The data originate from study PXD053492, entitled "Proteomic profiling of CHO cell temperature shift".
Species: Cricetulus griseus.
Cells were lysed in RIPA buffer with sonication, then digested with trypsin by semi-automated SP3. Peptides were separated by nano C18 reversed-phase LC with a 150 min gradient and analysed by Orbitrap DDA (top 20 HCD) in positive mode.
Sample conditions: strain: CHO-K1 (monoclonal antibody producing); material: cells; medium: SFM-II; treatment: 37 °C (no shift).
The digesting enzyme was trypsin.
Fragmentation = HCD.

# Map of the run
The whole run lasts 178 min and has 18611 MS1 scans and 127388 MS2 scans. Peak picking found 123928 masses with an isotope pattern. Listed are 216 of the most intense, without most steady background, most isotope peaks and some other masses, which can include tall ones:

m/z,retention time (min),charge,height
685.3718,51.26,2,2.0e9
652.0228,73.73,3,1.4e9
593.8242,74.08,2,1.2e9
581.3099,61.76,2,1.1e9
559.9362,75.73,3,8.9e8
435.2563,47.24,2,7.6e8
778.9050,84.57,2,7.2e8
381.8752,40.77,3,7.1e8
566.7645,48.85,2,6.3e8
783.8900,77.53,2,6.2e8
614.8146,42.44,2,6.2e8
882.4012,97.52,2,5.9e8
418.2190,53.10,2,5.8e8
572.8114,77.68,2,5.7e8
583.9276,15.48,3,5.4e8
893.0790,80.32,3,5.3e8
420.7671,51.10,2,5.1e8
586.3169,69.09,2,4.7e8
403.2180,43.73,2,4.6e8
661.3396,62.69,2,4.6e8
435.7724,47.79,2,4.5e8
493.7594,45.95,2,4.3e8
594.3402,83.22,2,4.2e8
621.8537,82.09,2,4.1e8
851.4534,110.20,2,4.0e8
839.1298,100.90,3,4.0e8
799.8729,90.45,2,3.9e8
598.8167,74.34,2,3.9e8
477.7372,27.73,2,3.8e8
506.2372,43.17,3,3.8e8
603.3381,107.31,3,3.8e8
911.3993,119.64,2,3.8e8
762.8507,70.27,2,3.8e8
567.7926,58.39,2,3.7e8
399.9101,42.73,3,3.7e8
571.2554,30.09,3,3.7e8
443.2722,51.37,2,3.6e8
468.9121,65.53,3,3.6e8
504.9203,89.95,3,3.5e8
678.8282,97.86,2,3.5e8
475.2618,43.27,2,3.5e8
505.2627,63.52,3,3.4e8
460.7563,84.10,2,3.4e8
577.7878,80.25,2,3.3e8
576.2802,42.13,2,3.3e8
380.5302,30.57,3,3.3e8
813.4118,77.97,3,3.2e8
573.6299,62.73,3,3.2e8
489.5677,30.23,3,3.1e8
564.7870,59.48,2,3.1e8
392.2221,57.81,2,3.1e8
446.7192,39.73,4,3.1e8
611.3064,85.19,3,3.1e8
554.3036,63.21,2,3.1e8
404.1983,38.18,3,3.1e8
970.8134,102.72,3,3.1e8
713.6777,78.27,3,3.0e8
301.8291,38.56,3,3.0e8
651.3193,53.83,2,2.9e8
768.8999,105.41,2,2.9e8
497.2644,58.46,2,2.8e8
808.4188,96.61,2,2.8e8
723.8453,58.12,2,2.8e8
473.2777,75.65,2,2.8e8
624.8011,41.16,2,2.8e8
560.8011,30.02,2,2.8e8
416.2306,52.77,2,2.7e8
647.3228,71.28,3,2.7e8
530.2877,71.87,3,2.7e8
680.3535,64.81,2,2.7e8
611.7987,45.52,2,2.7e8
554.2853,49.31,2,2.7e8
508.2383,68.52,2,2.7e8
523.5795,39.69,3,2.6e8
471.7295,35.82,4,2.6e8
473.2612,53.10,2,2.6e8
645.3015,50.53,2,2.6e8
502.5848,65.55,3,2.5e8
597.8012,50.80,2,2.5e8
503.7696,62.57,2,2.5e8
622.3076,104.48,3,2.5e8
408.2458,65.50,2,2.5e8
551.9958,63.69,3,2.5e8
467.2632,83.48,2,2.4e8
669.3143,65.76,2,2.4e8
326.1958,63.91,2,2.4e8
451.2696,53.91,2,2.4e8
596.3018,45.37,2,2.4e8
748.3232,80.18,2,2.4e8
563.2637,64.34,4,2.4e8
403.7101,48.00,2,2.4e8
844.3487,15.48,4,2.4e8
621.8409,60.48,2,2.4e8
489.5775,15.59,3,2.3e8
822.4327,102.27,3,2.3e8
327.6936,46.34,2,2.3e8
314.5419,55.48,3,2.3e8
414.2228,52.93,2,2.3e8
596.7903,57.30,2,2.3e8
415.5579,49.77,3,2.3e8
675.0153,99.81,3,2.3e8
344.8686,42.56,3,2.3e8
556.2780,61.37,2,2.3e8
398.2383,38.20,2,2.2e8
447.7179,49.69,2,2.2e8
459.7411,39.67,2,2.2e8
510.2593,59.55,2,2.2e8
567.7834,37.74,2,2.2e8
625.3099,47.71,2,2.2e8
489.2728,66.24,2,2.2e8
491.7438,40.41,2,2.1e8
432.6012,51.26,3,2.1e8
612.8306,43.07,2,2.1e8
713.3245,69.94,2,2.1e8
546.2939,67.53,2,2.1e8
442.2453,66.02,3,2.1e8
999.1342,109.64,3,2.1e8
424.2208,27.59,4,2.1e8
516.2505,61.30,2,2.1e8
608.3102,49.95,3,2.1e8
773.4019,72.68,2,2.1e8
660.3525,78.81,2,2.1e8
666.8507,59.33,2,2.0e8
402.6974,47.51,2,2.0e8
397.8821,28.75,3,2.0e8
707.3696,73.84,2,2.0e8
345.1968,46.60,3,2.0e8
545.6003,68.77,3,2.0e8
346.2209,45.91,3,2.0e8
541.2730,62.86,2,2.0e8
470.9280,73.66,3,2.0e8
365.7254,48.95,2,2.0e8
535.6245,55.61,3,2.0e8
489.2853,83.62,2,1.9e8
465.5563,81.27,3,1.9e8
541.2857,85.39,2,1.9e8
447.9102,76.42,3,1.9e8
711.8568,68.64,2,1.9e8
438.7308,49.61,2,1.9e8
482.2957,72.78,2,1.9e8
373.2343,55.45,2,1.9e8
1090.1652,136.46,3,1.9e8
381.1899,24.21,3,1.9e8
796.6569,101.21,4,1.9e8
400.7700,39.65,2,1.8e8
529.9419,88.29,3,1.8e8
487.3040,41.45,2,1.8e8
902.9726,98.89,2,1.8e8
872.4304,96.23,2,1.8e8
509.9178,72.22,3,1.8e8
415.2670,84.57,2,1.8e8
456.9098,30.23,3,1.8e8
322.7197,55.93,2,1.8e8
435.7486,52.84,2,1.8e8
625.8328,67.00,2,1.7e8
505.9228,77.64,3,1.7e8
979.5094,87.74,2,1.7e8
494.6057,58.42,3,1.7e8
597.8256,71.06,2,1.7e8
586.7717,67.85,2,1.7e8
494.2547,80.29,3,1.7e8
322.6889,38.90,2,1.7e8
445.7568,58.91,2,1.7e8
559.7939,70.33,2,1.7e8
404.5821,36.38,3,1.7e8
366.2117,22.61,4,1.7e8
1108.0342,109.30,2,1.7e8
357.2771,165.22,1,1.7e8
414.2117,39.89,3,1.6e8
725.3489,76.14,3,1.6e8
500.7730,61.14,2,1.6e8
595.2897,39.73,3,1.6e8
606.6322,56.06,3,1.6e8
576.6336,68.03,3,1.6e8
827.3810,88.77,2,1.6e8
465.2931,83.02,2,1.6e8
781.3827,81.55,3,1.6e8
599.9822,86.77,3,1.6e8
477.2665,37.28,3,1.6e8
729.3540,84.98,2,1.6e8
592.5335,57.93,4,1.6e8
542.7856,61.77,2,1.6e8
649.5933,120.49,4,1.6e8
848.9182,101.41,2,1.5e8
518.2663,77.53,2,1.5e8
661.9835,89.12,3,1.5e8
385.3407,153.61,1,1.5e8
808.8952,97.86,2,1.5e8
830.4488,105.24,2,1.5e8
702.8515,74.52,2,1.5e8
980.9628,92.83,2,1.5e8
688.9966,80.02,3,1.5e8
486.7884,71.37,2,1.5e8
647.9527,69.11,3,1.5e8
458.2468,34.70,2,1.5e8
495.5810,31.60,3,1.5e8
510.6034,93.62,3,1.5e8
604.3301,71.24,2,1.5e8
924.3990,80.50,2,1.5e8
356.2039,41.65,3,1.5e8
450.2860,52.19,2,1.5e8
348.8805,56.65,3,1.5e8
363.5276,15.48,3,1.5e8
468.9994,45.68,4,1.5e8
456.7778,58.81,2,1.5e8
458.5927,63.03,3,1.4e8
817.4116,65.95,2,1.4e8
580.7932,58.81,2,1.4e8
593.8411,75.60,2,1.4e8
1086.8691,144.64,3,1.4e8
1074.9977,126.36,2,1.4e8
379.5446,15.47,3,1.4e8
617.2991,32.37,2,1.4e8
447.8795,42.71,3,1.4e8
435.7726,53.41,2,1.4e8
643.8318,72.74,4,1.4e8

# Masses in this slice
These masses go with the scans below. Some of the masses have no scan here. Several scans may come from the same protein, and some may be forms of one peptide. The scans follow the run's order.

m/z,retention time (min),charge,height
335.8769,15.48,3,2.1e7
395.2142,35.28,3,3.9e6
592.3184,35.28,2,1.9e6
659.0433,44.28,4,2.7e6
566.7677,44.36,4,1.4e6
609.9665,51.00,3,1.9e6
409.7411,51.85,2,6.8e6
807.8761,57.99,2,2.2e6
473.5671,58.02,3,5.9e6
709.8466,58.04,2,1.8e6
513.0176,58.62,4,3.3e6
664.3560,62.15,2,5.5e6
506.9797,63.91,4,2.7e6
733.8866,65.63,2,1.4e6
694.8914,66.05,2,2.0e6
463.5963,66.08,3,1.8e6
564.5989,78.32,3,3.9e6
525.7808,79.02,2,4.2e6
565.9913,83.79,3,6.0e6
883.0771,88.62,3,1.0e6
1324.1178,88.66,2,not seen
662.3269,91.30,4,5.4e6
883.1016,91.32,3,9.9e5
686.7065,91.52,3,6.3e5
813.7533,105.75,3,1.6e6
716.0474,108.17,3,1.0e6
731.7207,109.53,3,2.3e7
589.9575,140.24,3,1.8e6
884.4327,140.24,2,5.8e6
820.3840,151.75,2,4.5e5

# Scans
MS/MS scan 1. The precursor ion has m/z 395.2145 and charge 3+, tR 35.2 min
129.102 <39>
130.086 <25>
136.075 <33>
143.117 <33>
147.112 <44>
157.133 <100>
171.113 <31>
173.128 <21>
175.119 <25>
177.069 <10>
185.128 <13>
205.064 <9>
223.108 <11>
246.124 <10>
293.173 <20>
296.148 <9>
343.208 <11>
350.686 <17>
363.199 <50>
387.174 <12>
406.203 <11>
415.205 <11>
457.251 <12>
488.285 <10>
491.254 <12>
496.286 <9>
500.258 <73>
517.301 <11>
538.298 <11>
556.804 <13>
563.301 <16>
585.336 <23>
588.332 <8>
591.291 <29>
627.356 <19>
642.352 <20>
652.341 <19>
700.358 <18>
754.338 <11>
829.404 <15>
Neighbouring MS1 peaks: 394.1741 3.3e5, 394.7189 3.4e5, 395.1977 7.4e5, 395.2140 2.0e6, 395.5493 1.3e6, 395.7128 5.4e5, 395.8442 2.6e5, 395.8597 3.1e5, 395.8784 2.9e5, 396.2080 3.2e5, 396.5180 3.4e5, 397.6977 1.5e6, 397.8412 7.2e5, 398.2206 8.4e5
Peak annotations: y1-18 at 129.102; y1-17 at 130.086; int(LG-28) at 143.117; y1 at 147.112; a2 at 157.133; int(LG) at 171.113; b2 at 185.128; y6^2 at 350.686; y7-18^2 at 406.203; y7^2 at 415.205; y9-18^2 at 491.254; y9^2 at 500.258; y10^2 at 556.804; y5 at 563.301; y6 at 700.358; y7 at 829.404
Best candidate: ALGLEHSETVK 99%

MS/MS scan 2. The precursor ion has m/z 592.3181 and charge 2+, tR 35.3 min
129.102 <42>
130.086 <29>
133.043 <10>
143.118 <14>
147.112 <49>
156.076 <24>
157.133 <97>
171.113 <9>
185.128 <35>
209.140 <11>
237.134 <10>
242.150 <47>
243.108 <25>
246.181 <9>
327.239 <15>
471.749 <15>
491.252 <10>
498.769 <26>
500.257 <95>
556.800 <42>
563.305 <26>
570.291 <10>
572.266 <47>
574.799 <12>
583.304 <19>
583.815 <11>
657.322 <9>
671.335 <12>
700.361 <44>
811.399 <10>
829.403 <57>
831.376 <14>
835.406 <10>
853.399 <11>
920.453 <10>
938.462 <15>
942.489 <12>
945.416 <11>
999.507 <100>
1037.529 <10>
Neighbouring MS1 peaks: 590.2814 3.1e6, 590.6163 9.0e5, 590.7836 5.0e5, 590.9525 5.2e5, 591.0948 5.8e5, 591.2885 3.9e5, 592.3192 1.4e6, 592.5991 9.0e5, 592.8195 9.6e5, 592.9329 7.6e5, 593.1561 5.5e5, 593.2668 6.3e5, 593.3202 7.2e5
Same neutral mass as scan 1, at another charge and at about the same time. Shared peaks include that scan's b2, y1, y5, y6, y7, y9^2 and y10^2.
Peak annotations: y1-18 at 129.102; y1-17 at 130.086; int(LG-28) at 143.118; y1 at 147.112; a2 at 157.133; int(LG) at 171.113; b2 at 185.128; b3 at 242.150; y2 at 246.181; y8^2 at 471.749; y9-18^2 at 491.252; y9^2 at 500.257; y10^2 at 556.800; y5 at 563.305; y6 at 700.361; y7-18 at 811.399; y7 at 829.403; b9-18 at 920.453; b9 at 938.462; y8 at 942.489; y9 at 999.507; b10 at 1037.529
Best candidate: ALGLEHSETVK 99%

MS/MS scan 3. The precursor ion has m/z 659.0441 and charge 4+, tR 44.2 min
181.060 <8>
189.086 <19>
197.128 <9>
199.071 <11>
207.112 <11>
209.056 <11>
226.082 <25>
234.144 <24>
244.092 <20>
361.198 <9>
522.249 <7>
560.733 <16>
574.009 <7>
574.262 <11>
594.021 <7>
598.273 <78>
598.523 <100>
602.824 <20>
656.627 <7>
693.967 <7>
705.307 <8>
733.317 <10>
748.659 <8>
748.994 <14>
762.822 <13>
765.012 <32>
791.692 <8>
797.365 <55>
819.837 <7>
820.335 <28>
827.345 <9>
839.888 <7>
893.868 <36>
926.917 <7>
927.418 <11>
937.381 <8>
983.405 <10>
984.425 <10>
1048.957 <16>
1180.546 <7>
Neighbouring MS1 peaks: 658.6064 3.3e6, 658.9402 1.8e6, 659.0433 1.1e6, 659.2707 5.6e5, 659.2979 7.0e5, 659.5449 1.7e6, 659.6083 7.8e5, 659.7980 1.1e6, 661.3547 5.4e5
Peak annotations: b2-18 at 226.082; b2 at 244.092; y20^4 at 574.009; y20^4+i at 574.262; y21^4 at 598.273; y21^4+i at 598.523; y10^2 at 602.824; y17^3 at 656.627; y20^3 at 765.012; y21^3 at 797.365; y14^2 at 839.888; y16^2 at 926.917; y16^2+i at 927.418; b9-18 at 937.381; y17^2 at 984.425; y18^2 at 1048.957
Best candidate: ENPPVEDSSDEDDKRNPGNLYDK 90%

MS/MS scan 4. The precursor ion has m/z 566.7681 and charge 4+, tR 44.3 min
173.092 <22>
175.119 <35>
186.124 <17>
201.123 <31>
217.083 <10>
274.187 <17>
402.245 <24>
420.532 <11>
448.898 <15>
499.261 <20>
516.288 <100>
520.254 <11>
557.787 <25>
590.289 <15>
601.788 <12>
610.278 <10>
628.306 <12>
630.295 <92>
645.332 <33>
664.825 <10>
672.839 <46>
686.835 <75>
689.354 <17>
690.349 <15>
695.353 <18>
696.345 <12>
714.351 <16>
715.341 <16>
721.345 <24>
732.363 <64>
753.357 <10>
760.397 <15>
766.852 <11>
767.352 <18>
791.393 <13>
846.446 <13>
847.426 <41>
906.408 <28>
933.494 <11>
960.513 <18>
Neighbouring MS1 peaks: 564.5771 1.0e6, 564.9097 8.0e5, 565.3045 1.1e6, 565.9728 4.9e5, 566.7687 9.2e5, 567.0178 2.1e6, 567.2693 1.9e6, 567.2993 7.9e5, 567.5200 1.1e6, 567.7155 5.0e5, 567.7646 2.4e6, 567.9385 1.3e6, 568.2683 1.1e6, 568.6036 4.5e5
Peak annotations: y1 at 175.119; int(GK) at 186.124; int(SE) at 217.083; y2 at 274.187; y3 at 402.245; b11^3 at 420.532; y4-17 at 499.261; y4 at 516.288; b9^2 at 520.254; b10^2 at 601.788; y5-17 at 628.306; b11^2 at 630.295; y5 at 645.332; b12^2 at 686.835; y6-18 at 714.351; y6-17 at 715.341; y6 at 732.363; b13^2 at 766.852; b13^2+i at 767.352
Best candidate: IGKVDC[+57.0215]TQHYGLC[+57.0215]SENQVR 99%
Apparently also in the isolation window: TALSAVDATQR (2+, m/z 566.80): b2 at 173.092; y5 at 590.289; y6 at 689.354; y7 at 760.397; y8 at 847.426; y9 at 960.513

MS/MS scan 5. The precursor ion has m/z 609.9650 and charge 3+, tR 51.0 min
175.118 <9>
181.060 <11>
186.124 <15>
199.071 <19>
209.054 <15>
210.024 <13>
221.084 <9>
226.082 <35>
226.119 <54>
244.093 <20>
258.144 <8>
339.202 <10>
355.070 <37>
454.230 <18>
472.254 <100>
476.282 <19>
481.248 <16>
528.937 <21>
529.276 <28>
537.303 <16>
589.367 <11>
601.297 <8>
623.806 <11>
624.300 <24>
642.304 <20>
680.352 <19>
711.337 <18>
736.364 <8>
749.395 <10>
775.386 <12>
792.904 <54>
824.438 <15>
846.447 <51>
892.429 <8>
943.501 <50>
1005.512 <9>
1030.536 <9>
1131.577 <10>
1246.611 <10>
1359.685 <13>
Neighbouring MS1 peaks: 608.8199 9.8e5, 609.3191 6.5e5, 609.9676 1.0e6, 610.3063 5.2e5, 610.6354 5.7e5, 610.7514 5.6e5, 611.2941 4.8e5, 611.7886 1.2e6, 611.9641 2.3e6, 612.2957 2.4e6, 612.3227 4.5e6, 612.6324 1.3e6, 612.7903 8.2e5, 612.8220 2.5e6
Peak annotations: b2-18 at 226.082; int(PQ) at 226.119; b2 at 244.093; int(PQL) at 339.202; int(PQLD) at 454.230; y9^2 at 472.254; y5 at 476.282; y15^3 at 528.937; y15^3+i at 529.276; y6 at 589.367; y12^2 at 623.806; int(PQLDTS) at 642.304; y13^2 at 680.352; y7 at 749.395; y15^2 at 792.904; y8 at 846.447; y9 at 943.501; y10 at 1030.536; y11 at 1131.577; y12 at 1246.611; y13 at 1359.685
Best candidate: ENPQLDTSPPC[+57.0215]LGGSKK 99%

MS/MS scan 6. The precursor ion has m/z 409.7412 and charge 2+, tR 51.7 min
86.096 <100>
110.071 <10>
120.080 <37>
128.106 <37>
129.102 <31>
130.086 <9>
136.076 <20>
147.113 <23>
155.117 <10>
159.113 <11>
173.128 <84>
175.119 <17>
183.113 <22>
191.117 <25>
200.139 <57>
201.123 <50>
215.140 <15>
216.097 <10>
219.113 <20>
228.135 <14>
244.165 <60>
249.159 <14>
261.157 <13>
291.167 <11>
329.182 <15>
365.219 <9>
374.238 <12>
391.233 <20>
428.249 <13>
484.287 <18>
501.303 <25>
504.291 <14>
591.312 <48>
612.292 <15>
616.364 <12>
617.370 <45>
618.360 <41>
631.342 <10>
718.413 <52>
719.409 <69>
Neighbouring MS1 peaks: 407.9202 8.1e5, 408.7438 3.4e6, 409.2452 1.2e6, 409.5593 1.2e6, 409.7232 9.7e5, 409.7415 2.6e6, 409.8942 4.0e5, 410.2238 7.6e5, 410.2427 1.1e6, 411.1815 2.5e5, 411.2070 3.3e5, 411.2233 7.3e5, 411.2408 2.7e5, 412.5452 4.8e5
Peak annotations: imm. L/I at 86.096; imm. F at 120.080; y1-18 at 129.102; y1-17 at 130.086; y1 at 147.113; a2 at 173.128; b2-18 at 183.113; int(NI-28) at 200.139; b2 at 201.123; int(TN) at 216.097; int(NI) at 228.135; y2 at 244.165; int(TNI) at 329.182; y3 at 391.233; b4 at 428.249; y5 at 618.360; y6 at 719.409
Best candidate: VTNIFPK 98%

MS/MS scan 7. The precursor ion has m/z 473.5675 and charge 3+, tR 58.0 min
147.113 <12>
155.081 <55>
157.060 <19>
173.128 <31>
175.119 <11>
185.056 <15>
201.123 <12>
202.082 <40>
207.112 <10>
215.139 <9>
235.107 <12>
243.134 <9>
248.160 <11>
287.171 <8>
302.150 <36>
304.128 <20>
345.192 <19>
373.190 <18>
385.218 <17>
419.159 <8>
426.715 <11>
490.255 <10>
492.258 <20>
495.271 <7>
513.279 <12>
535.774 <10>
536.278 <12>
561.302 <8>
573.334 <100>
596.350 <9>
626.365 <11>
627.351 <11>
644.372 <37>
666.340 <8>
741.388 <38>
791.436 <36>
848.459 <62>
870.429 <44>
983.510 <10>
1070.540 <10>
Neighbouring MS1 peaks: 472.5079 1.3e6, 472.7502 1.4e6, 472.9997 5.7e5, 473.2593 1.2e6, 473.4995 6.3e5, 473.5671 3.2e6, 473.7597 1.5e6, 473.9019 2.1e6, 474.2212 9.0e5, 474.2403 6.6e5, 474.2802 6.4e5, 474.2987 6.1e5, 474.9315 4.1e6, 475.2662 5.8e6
Peak annotations: y1 at 147.113; b2-17 at 185.056; b2 at 202.082; y2 at 248.160; y3 at 385.218; b4-17 at 419.159; y7-18^2 at 426.715; y8^2 at 492.258; y4-18 at 495.271; y4 at 513.279; y9^2 at 535.774; y9^2+i at 536.278; y5 at 626.365; y11^2 at 666.340; y6 at 741.388; y7 at 870.429; y8 at 983.510; y9 at 1070.540
Best candidate: SNFSLEDIQHTK 99%

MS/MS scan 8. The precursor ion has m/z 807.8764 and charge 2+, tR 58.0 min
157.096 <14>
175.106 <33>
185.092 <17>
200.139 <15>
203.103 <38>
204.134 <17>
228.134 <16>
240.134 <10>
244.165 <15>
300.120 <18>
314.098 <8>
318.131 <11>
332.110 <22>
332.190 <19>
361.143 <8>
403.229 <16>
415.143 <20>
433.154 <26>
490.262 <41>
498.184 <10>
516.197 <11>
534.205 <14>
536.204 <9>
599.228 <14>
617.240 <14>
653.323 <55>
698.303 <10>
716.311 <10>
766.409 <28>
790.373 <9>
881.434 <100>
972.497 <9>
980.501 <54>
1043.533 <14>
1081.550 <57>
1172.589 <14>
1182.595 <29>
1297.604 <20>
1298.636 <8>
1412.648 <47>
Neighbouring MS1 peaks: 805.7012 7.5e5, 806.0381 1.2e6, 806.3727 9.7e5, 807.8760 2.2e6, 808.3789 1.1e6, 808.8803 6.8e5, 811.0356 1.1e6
Peak annotations: a2 at 175.106; b2-18 at 185.092; b2 at 203.103; y2 at 204.134; b3-18 at 300.120; int(TDD-18) at 314.098; b3 at 318.131; int(TDD) at 332.110; y3 at 332.190; y4 at 403.229; b4-18 at 415.143; b4 at 433.154; y5 at 490.262; b5-18 at 516.197; b5 at 534.205; b6-18 at 617.240; y6 at 653.323; b7-18 at 716.311; y7 at 766.409; y8 at 881.434; y9 at 980.501; y10 at 1081.550; y11 at 1182.595; y13 at 1412.648
Best candidate: TTDDTTVDIYSAQGK 99%

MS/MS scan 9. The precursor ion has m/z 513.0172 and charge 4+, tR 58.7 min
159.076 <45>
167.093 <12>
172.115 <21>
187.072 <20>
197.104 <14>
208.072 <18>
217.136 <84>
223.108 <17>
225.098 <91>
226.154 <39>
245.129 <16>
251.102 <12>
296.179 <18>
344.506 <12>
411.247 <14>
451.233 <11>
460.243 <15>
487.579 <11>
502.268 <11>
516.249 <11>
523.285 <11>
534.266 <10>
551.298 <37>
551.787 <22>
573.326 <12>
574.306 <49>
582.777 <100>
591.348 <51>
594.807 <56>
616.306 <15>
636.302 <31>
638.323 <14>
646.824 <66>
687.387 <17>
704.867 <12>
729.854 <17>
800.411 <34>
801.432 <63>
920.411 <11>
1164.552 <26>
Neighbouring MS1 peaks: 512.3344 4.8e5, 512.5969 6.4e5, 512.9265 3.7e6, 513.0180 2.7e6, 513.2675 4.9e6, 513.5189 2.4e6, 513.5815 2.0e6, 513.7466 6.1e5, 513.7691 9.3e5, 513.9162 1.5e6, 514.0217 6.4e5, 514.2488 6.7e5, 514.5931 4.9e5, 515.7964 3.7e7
Peak annotations: a2 at 197.104; b2 at 225.098; y5^2 at 296.179; b9^3 at 344.506; b9^2 at 516.249; int(PKPAE) at 523.285; y5 at 591.348; b13^2 at 729.854; y14^2 at 800.411
Best candidate: SHPKPAEFHAQLDPSFIK 60%

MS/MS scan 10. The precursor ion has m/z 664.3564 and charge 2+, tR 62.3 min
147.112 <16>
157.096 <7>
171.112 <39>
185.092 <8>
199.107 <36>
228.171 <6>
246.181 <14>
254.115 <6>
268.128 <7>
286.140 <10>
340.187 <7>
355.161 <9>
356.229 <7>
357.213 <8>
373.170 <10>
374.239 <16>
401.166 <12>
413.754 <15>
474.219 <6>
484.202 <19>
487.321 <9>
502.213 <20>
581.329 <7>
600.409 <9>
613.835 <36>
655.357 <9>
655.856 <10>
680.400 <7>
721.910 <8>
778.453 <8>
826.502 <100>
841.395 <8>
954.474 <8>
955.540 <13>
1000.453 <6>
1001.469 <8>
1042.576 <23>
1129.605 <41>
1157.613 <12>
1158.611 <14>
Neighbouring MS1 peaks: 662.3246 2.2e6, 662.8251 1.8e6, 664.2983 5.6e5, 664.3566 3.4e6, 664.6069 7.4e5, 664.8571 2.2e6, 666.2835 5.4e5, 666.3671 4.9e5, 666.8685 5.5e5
Peak annotations: y1 at 147.112; int(PS-28) at 157.096; a2 at 171.112; int(PS) at 185.092; b2 at 199.107; y2-18 at 228.171; y2 at 246.181; b3-18 at 268.128; b3 at 286.140; int(PEL) at 340.187; b4-18 at 355.161; y3-18 at 356.229; y3-17 at 357.213; b4 at 373.170; y3 at 374.239; int(PSSE) at 401.166; y7^2 at 413.754; a5 at 474.219; b5-18 at 484.202; y4 at 487.321; b5 at 502.213; int(PELIQ) at 581.329; y5 at 600.409; y11^2 at 613.835; precursor-18^2 at 655.357; precursor-18^2+i at 655.856; int(PELIQV) at 680.400; y7 at 826.502; b8 at 841.395; b9 at 954.474; y8 at 955.540; y9 at 1042.576; y10 at 1129.605
Best candidate: TPSSEPELIQVK 99%

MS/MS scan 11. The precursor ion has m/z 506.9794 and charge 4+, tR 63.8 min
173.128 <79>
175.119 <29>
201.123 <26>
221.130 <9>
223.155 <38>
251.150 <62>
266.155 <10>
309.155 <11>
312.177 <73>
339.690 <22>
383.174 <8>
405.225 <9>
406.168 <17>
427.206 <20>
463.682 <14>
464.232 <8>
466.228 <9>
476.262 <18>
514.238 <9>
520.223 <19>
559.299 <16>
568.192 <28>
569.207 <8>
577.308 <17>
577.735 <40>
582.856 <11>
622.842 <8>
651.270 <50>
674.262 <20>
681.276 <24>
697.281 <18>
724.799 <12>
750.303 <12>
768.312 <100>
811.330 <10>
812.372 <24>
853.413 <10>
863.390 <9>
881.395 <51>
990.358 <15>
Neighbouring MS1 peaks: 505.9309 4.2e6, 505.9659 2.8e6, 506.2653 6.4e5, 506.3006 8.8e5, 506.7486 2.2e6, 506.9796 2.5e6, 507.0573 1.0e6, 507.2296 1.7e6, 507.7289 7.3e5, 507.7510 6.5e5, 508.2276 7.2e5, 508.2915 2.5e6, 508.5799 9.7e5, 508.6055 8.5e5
Peak annotations: y1 at 175.119; a2 at 223.155; b2 at 251.150; y2 at 312.177; b4 at 405.225; y6^2 at 406.168; y3 at 427.206; y7^2 at 463.682; b5 at 476.262; y4 at 514.238; y8^2 at 520.223; b6-18 at 559.299; b6 at 577.308; y9^2 at 577.735; y10^2 at 651.270; y5 at 674.262; y11^2 at 724.799; y6 at 811.330
Best candidate: HIPGATFFDIDHC[+57.0215]SDHR 99%

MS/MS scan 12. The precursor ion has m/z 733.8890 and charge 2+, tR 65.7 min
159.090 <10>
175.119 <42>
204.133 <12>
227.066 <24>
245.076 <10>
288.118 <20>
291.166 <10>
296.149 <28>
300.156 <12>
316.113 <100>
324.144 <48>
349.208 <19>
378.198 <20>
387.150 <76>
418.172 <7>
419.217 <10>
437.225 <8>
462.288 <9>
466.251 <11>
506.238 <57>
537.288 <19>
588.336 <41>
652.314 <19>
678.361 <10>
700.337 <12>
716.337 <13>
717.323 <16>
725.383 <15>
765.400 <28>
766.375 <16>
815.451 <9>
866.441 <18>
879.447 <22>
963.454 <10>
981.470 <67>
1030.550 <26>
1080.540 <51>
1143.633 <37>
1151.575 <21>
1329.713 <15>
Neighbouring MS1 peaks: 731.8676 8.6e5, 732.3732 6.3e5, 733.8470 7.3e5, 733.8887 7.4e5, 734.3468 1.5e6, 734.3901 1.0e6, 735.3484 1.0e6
Peak annotations: imm. W at 159.090; y2 at 204.133; y3 at 291.166; a2 at 296.149; b2 at 324.144; y4 at 378.198; b3-18 at 419.217; b3 at 437.225; y6 at 588.336; b5 at 652.314; precursor-17^2 at 725.383; b6 at 766.375; y8 at 815.451; b7 at 879.447; y10 at 1030.550; y11 at 1143.633; y12 at 1329.713
Best candidate: HWLSQNLPISSGK 99%

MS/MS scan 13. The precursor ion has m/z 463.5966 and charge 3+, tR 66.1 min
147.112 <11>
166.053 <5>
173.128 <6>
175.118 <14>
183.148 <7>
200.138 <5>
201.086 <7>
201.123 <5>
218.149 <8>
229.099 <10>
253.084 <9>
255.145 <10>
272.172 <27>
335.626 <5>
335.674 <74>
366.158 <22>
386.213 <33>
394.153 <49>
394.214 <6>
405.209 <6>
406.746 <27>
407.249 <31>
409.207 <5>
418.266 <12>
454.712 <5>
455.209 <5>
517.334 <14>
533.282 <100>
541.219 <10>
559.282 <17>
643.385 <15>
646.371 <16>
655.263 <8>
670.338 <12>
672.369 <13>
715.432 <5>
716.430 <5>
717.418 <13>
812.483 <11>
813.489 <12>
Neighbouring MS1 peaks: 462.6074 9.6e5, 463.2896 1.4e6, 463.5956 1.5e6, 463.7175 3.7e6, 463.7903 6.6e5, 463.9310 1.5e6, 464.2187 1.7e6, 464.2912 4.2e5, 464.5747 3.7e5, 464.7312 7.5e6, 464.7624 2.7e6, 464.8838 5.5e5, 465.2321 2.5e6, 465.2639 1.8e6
Peak annotations: y1 at 147.112; y2-18 at 200.138; y2-17 at 201.123; y2 at 218.149; b3 at 405.209; y8-18^2 at 406.746; y4 at 418.266; y5 at 517.334; b5 at 559.282; y6 at 646.371; b6 at 672.369; y7 at 717.418; y8-18 at 812.483
Best candidate: KEFPGLAEVTVAK 99%

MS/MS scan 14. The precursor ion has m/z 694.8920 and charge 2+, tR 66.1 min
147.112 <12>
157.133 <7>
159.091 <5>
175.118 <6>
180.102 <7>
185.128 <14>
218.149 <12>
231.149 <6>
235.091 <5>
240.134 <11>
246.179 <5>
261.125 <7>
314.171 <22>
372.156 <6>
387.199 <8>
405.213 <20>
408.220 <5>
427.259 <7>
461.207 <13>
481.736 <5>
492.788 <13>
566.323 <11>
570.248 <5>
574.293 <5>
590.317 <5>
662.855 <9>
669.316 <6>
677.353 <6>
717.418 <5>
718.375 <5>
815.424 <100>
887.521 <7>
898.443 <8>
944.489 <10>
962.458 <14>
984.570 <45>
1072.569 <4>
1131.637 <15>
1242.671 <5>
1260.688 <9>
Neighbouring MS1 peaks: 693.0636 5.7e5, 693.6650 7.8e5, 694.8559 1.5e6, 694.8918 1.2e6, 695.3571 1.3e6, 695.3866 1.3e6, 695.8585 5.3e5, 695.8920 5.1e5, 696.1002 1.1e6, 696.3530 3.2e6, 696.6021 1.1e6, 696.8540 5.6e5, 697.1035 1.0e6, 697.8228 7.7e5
Same neutral mass as scan 13, in a different charge state and at about the same time. The peaks in common include scan 13's b3, y1, y2 and y7.
Peak annotations: y1 at 147.112; y2 at 218.149; b2-18 at 240.134; int(LAE) at 314.171; b3-18 at 387.199; b3 at 405.213; y10^2 at 492.788; y11^2 at 566.323; y7 at 717.418; y9 at 887.521; y10 at 984.570; b10 at 1072.569; y11 at 1131.637; b12 at 1242.671; y12 at 1260.688
Best candidate: KEFPGLAEVTVAK 99%

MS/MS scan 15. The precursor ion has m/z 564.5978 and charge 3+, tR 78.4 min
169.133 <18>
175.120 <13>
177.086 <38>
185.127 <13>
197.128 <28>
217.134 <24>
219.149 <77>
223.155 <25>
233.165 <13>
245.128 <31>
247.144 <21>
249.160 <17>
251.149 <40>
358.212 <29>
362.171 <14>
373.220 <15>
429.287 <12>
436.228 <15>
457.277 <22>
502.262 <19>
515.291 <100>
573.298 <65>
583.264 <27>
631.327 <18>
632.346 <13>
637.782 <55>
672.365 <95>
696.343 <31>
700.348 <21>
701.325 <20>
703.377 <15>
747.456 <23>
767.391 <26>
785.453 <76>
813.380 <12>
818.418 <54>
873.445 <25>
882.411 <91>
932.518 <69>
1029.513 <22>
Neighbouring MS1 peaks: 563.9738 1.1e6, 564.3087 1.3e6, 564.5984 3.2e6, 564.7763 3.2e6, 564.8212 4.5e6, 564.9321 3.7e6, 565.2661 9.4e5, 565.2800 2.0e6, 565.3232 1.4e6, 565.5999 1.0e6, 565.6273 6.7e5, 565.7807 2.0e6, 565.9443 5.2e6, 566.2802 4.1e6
Peak annotations: y2 at 177.086; a2 at 223.155; b2 at 251.149; b11^2 at 637.782; y7-17 at 696.343; b6 at 701.325
Best candidate: HLYTADMFTHGIQSA 45%

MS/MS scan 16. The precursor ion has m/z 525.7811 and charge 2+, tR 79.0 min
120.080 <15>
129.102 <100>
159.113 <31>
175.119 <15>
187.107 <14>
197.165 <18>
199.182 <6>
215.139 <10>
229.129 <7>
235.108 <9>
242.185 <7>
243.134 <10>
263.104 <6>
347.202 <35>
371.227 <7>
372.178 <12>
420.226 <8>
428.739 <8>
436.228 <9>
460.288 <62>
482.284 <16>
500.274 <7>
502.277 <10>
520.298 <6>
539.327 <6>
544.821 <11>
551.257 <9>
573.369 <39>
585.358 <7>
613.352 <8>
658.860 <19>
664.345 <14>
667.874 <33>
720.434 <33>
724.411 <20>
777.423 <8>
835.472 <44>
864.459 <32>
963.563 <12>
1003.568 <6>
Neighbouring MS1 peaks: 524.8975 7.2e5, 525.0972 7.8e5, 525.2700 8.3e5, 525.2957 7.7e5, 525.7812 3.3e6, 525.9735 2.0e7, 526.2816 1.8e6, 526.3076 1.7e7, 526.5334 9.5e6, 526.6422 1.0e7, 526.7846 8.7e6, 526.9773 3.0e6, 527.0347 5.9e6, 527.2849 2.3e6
Peak annotations: imm. F at 120.080; a2 at 159.113; y1 at 175.119; b2 at 187.107; y4 at 436.228; y5 at 551.257; y6 at 664.345; y7 at 777.423; y8 at 864.459
Best candidate: SVSLLDGGFR 99%
Apparently also in the isolation window: KIEEIKDFLLTAR (3+, m/z 525.97): b2 at 242.185; y3 at 347.202; b3 at 371.227; y4 at 460.288; b4 at 500.274; y5 at 573.369; b5 at 613.352; y7 at 835.472; y8 at 963.563

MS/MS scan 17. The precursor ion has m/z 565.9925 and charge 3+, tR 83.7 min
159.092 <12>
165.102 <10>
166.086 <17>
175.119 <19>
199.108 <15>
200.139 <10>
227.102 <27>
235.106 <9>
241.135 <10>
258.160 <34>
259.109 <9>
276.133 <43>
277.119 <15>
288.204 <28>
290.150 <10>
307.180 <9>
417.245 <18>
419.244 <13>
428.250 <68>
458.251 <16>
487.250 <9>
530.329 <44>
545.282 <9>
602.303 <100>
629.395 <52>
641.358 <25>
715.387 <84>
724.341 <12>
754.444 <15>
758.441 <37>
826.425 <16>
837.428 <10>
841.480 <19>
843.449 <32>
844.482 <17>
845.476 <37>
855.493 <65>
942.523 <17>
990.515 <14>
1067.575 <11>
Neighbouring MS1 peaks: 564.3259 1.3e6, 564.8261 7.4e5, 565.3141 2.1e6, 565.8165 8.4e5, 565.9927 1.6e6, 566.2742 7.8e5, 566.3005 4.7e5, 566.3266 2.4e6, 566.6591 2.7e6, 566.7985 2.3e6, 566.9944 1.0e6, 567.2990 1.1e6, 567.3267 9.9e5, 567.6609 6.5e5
Peak annotations: y1 at 175.119; int(PE-28) at 199.108; b2 at 200.139; int(PE) at 227.102; y2 at 288.204; y3 at 417.245; y7-18^2 at 419.244; y7^2 at 428.250; y4 at 530.329; y5 at 629.395; b6 at 641.358; b7 at 754.444; y6 at 758.441; b8 at 841.480; y7 at 855.493; y8 at 942.523; b10 at 1067.575
Best candidate: AKLEQALSPEVLELR 99%
Apparently also in the isolation window: AAFQLGSPWR (2+, m/z 566.80): b3 at 290.150; y3 at 458.251; y4 at 545.282; y5 at 602.303; y6 at 715.387; y7 at 843.449; y8 at 990.515

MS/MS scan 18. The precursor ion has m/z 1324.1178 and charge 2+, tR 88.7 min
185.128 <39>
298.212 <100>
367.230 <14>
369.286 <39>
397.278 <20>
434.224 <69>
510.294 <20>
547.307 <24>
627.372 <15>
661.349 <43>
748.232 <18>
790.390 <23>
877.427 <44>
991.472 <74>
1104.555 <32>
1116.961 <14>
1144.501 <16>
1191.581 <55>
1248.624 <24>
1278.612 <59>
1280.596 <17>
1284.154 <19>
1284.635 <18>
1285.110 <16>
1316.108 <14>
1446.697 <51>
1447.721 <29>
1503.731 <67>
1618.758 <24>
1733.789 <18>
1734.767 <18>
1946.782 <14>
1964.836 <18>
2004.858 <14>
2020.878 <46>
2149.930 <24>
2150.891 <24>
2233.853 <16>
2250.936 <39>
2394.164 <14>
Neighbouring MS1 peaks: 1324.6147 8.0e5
Peak annotations: b2 at 185.128; b3 at 298.212; a4 at 369.286; b4 at 397.278; y4 at 434.224; y5 at 547.307; b6 at 627.372; y6 at 661.349; y7 at 790.390; y8 at 877.427; y9 at 991.472; y10 at 1104.555; y22-18^2 at 1116.961; b11 at 1144.501; y11 at 1191.581; y12 at 1278.612; y14 at 1446.697; y15 at 1503.731; y16 at 1618.758; y17 at 1733.789; y19-17 at 1946.782; y20 at 2020.878; y21 at 2149.930; y22 at 2250.936
Best candidate: LALVTEGDDDDGPASSLNSENLGTEK 99%

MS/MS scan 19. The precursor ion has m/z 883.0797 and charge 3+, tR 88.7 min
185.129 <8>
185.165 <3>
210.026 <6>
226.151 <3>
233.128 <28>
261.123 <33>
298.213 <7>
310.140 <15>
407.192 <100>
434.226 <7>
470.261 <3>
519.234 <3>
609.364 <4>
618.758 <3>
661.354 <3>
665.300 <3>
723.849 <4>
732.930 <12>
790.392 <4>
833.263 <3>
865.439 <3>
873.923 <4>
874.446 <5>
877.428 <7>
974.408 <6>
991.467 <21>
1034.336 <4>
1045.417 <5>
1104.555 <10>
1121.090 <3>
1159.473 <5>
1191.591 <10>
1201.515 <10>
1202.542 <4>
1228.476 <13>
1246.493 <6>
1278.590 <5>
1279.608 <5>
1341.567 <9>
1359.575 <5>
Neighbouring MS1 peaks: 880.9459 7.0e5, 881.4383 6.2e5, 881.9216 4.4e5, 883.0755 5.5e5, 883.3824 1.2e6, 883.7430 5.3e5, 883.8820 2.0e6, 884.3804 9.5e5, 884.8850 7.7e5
Same neutral mass as scan 18, in a different charge state and at about the same time. The peaks in common include scan 18's b3, y4, y6, y7, y8, y9, y10 and y11.
Peak annotations: b2 at 185.129; b3 at 298.213; y4 at 434.226; b6-18 at 609.364; y6 at 661.354; y14^2 at 723.849; y7 at 790.392; y8 at 877.428; y9 at 991.467; y10 at 1104.555; y11 at 1191.591; b12 at 1201.515
Best candidate: LALVTEGDDDDGPASSLNSENLGTEK 90%

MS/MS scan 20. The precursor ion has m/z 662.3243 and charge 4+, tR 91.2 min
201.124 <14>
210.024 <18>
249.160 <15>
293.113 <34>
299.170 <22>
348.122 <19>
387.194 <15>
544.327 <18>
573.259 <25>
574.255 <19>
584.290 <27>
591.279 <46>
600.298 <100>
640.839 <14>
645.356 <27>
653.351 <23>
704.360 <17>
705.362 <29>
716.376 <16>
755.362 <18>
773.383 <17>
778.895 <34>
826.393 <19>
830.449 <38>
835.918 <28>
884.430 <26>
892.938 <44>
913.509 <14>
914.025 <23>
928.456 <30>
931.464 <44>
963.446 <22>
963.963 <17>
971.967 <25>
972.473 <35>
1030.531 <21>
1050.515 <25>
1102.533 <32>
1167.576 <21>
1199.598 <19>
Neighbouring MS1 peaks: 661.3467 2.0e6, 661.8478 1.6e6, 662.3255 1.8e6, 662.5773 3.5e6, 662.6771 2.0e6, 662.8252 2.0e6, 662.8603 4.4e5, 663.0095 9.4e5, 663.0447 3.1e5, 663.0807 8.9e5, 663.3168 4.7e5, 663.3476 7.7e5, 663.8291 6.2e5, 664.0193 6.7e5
Peak annotations: int(LS) at 201.124; int(YE) at 293.113; b3 at 299.170; y4 at 544.327; b5-18 at 573.259; b5-17 at 574.255; y10^2 at 584.290; b5 at 591.279; y11^2 at 640.839; b6 at 704.360; y12^2 at 705.362; y6 at 716.376; b7-18 at 773.383; y13^2 at 778.895; y14^2 at 835.918; y15-17^2 at 884.430; y15^2 at 892.938; y16^2 at 928.456; y8 at 931.464; y17-17^2 at 963.446; y17^2 at 971.967; y17^2+i at 972.473; y9 at 1030.531; y10 at 1167.576
Best candidate: QGLYELSANNFELHVSQGDHFIK 99%

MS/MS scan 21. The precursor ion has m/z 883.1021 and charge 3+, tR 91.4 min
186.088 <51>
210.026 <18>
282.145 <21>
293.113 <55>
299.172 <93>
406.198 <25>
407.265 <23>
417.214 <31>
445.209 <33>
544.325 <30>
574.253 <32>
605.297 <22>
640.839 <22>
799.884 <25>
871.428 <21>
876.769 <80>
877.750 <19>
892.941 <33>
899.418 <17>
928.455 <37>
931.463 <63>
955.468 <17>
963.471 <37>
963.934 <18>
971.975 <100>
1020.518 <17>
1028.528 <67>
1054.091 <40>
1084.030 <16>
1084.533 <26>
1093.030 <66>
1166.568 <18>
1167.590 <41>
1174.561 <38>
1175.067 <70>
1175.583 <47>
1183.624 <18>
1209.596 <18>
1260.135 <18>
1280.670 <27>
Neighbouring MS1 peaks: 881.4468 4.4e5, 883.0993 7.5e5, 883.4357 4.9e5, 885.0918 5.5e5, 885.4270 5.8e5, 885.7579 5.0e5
Peak annotations: b2 at 186.088; b3-17 at 282.145; int(YE) at 293.113; b3 at 299.172; int(LYE) at 406.198; y3 at 407.265; b4-17 at 445.209; y4 at 544.325; b5-17 at 574.253; y11^2 at 640.839; b14-18^2 at 799.884; precursor-18^3 at 876.769; y15^2 at 892.941; y16^2 at 928.455; y8 at 931.463; y17-17^2 at 963.471; y17^2 at 971.975; y18^2 at 1028.528; y19-18^2 at 1084.030; y19-17^2 at 1084.533; y19^2 at 1093.030; y10 at 1167.590; y20^2 at 1174.561; y20^2+i at 1175.067; y11 at 1280.670
Best candidate: QGLYELSANNFELHVSQGDHFIK picked at isotope +1 99%

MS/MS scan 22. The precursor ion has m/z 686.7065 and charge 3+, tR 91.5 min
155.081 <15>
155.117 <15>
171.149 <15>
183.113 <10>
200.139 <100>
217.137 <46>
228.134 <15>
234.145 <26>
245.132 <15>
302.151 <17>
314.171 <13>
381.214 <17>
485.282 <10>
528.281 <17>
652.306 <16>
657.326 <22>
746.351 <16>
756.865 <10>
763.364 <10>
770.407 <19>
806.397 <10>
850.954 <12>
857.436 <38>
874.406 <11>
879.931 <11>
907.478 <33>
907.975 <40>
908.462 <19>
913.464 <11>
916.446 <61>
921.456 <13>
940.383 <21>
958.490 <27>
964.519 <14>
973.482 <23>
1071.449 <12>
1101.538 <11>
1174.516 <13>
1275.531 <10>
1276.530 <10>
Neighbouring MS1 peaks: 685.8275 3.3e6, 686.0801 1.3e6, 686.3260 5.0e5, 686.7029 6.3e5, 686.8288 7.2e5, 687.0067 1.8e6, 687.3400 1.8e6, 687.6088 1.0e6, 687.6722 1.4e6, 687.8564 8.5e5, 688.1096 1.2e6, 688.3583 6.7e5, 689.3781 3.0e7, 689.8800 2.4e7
Peak annotations: a2 at 217.137; b2 at 245.132; y15^2 at 850.954; y16^2 at 907.478; y16^2+i at 907.975
Best candidate: MLLESLHHGLDDVQPLIK 60%

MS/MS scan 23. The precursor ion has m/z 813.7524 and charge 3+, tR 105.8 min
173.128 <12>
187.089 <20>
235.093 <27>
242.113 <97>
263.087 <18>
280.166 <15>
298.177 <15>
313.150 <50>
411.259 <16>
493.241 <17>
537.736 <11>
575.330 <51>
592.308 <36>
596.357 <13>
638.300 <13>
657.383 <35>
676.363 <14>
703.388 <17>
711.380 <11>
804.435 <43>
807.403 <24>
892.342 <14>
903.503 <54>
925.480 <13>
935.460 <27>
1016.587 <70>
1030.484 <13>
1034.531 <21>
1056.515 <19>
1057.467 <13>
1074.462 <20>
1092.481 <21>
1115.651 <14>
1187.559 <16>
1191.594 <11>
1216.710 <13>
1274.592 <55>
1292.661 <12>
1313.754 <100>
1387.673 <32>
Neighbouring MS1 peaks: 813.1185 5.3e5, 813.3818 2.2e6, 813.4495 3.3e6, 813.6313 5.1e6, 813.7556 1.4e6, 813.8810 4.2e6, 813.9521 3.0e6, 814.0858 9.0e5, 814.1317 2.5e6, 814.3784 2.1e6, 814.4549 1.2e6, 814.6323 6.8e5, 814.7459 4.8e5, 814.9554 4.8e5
Peak annotations: y6 at 676.363; y7 at 807.403; y8 at 935.460; y9 at 1034.531; b12 at 1191.594; b13 at 1292.661
Best candidate: DALLASHPSAEVTIVQMDVSSLR 90%
Apparently also in the isolation window: MMVDKDGDVTVTNDGATILSMMDVDHQIAK (4+, m/z 813.38): b2 at 263.087; y6 at 711.380; y8 at 925.480; y9 at 1056.515; y10 at 1187.559; y11 at 1274.592; y12 at 1387.673

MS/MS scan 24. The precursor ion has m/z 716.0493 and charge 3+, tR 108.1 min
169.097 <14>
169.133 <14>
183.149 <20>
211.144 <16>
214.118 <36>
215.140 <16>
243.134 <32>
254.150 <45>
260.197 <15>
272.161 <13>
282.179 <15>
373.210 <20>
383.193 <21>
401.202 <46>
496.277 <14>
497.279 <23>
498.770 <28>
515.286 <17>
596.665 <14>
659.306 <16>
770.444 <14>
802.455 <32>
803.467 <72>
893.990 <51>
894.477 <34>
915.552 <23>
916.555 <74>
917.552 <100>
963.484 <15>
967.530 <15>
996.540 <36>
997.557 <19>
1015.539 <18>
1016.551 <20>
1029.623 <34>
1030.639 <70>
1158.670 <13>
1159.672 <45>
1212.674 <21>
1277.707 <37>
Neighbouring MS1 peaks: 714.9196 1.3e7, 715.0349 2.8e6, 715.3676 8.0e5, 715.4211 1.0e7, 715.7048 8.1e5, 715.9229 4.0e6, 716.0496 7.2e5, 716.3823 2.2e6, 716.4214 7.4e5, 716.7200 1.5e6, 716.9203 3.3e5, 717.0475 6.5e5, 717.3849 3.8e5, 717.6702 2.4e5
Peak annotations: y2 at 260.197; y9^2 at 498.770; b6 at 659.306; y7 at 770.444; y9 at 996.540; y19^2 at 1016.551; y12 at 1277.707
Best candidate: NETSLNPLPLAPEEGNPLLK 90%

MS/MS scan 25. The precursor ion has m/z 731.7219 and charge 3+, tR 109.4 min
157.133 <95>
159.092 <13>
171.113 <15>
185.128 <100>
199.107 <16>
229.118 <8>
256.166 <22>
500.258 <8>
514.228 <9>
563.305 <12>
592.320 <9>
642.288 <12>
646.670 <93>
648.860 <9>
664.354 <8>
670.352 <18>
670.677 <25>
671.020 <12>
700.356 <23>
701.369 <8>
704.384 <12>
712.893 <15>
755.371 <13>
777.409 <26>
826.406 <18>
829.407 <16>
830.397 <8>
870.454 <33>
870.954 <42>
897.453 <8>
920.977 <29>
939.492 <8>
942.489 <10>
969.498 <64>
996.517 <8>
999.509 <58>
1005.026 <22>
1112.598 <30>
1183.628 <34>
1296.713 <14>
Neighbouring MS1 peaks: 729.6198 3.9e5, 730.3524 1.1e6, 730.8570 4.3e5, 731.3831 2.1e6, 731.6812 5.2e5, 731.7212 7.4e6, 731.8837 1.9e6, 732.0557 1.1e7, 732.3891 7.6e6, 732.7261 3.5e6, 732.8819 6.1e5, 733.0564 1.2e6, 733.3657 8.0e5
Compared with scan 1, the neutral mass is about 1009.52 Da heavier. Recurring here: that scan's b2, y5, y6, y7 and y9^2.
Peak annotations: a2 at 157.133; imm. W at 159.092; int(LG) at 171.113; b2 at 185.128; int(PT) at 199.107; b3 at 256.166; y9^2 at 500.258; int(PTWE) at 514.228; y5 at 563.305; y11^2 at 592.320; int(PTWEQ) at 642.288; y17^3 at 646.670; y12^2 at 648.860; y18^3 at 670.352; y6 at 700.356; y13-17^2 at 704.384; y13^2 at 712.893; int(PTWEQL) at 755.371; y14^2 at 777.409; y7 at 829.407; y15^2 at 870.454; y15^2+i at 870.954; b8 at 897.453; y16^2 at 920.977; y8 at 942.489; y17^2 at 969.498; y18-17^2 at 996.517; y9 at 999.509; y18^2 at 1005.026; y10 at 1112.598; y11 at 1183.628; y12 at 1296.713
Best candidate: ALAPTWEQLALGLEHSETVK 99%

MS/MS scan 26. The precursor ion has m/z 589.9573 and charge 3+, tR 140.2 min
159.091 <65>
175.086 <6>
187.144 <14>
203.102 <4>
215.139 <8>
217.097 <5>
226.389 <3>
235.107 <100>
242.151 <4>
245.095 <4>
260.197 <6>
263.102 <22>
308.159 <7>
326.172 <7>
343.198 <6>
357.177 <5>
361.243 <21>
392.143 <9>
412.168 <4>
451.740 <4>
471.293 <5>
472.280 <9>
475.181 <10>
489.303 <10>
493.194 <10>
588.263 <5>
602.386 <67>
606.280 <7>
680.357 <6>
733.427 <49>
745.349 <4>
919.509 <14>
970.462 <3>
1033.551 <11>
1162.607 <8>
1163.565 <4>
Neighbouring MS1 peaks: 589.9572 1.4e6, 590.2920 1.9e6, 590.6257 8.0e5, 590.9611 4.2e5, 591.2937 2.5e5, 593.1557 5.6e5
Peak annotations: imm. W at 159.091; int(TL-28) at 187.144; int(TL) at 215.139; a2 at 235.107; int(LQ) at 242.151; b2-18 at 245.095; y2 at 260.197; b2 at 263.102; int(LQT) at 343.198; int(LEN) at 357.177; y3 at 361.243; b3 at 392.143; y7-17^2 at 451.740; y4-18 at 471.293; y4-17 at 472.280; b4-18 at 475.181; y4 at 489.303; b4 at 493.194; b5-18 at 588.263; y5 at 602.386; b5 at 606.280; y11-17^2 at 680.357; y6 at 733.427; y7 at 919.509; y8 at 1033.551; y9 at 1162.607
Best candidate: DFETLENWMLQTLK 99%

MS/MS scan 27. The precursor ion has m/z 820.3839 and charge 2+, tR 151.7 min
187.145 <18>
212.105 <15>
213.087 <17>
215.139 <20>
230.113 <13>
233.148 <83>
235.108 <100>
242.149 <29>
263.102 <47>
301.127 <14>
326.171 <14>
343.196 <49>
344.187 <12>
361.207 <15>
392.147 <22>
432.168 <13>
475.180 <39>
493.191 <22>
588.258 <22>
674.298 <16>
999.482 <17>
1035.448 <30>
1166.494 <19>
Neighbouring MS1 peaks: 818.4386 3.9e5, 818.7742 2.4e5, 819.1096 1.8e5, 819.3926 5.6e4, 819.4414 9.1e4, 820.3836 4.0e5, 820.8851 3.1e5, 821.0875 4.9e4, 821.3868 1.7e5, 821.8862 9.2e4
Compared with scan 26, this peptide measures about 128.10 Da lighter. Recurring here: scan 26's b2, b3 and b4. Shifted by that mass: that scan's y3 to 233.148 (y2 here), y4 to 361.207 (y3 here).
Peak annotations: y2-18 at 215.139; int(QT) at 230.113; y2 at 233.148; a2 at 235.108; int(LQ) at 242.149; b2 at 263.102; int(NW) at 301.127; y3-18 at 343.196; y3-17 at 344.187; y3 at 361.207; b3 at 392.147; int(NWM) at 432.168; b4-18 at 475.180; b4 at 493.191; b5-18 at 588.258; b8 at 1035.448; b9 at 1166.494
Best candidate: DFETLENWMLQTL 99%

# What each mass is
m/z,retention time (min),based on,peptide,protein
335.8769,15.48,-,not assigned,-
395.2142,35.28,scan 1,ALGLEHSETVK,Txndc5
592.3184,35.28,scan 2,ALGLEHSETVK,Txndc5
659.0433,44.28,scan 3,ENPPVEDSSDEDDKRNPGNLYDK,Dolichyl-diphosphooligosaccharide--protein glycosyltransferase subunit STT3B (A0A8C2QNK8)
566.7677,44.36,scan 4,IGKVDC[+57.0215]TQHYGLC[+57.0215]SENQVR,Txndc5
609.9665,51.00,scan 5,ENPQLDTSPPC[+57.0215]LGGSKK,Bola1
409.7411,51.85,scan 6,VTNIFPK,Dolichyl-diphosphooligosaccharide--protein glycosyltransferase subunit STT3B (A0A8C2QNK8)
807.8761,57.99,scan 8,TTDDTTVDIYSAQGK,Trmt1l
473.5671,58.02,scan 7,SNFSLEDIQHTK,Hsd17b7
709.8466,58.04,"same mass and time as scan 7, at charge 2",SNFSLEDIQHTK,Hsd17b7
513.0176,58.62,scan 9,SHPKPAEFHAQLDPSFIK (uncertain),"Mpst, if the peptide is right"
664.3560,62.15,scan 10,TPSSEPELIQVK,Slc1a5
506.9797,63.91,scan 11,HIPGATFFDIDHC[+57.0215]SDHR,Mpst
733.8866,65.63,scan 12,HWLSQNLPISSGK,Mpst
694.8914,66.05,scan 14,KEFPGLAEVTVAK,Txndc5
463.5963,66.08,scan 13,KEFPGLAEVTVAK,Txndc5
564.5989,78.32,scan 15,HLYTADMFTHGIQSA (only a guess),"Txndc5, if the peptide is right"
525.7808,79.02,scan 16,SVSLLDGGFR,Mpst
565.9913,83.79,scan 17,AKLEQALSPEVLELR,Bola1
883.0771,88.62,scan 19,LALVTEGDDDDGPASSLNSENLGTEK,Trmt1l
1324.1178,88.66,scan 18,LALVTEGDDDDGPASSLNSENLGTEK,Trmt1l
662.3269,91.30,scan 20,QGLYELSANNFELHVSQGDHFIK,Txndc5
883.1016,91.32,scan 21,QGLYELSANNFELHVSQGDHFIK picked at isotope +1,Txndc5
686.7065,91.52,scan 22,MLLESLHHGLDDVQPLIK (uncertain),"Trmt1l, if the peptide is right"
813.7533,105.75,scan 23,DALLASHPSAEVTIVQMDVSSLR,Hsd17b7
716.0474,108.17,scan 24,NETSLNPLPLAPEEGNPLLK,Slc1a5
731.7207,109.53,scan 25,ALAPTWEQLALGLEHSETVK,Txndc5
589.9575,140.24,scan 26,DFETLENWMLQTLK,Txndc5
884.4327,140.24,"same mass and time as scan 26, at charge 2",DFETLENWMLQTLK,Txndc5
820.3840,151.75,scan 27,DFETLENWMLQTL,Txndc5

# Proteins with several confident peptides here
- Scans 1, 2, 4, 13, 14, 20, 21, 25, 26 and 27: 7 peptides of Thioredoxin domain-containing protein 5 (Txndc5, A0A8C2N4D5). These scans cover residues 142-155, 175-197, 208-246 and 351-363 of its 417 residues. Scan 15 may belong here too.
- Scans 3 and 6: 2 peptides of Dolichyl-diphosphooligosaccharide--protein glycosyltransferase subunit STT3B (A0A8C2QNK8). These scans cover residues 489-511 and 785-791 of its 824 residues.
- Scans 5 and 17: 2 peptides of BolA-like protein 1 (Bola1, A0A9J7H901). These scans cover residues 71-85 and 149-165 of its 170 residues.
- Scans 7 and 23: 2 peptides of 3-keto-steroid reductase/17-beta-hydroxysteroid dehydrogenase 7 (Hsd17b7, A0A8C2LZB1). These scans cover residues 46-68 and 177-188 of its 334 residues.
- Scans 8, 18 and 19: 2 peptides of tRNA (guanine(27)-N(2))-dimethyltransferase (Trmt1l, A0A9J7G2V4). These scans cover residues 95-120 and 596-610 of its 734 residues. Scan 22 may belong here too.
- Scans 10 and 24: 2 peptides of Amino acid transporter (Slc1a5, A0A3L7H4J3). These scans cover residues 503-534 of its 552 residues.
- Scans 11, 12 and 16: 3 peptides of Sulfurtransferase (Mpst, A0A9J7FGE5). These scans cover residues 99-115 and 170-192 of its 343 residues. Scan 9 may belong here too.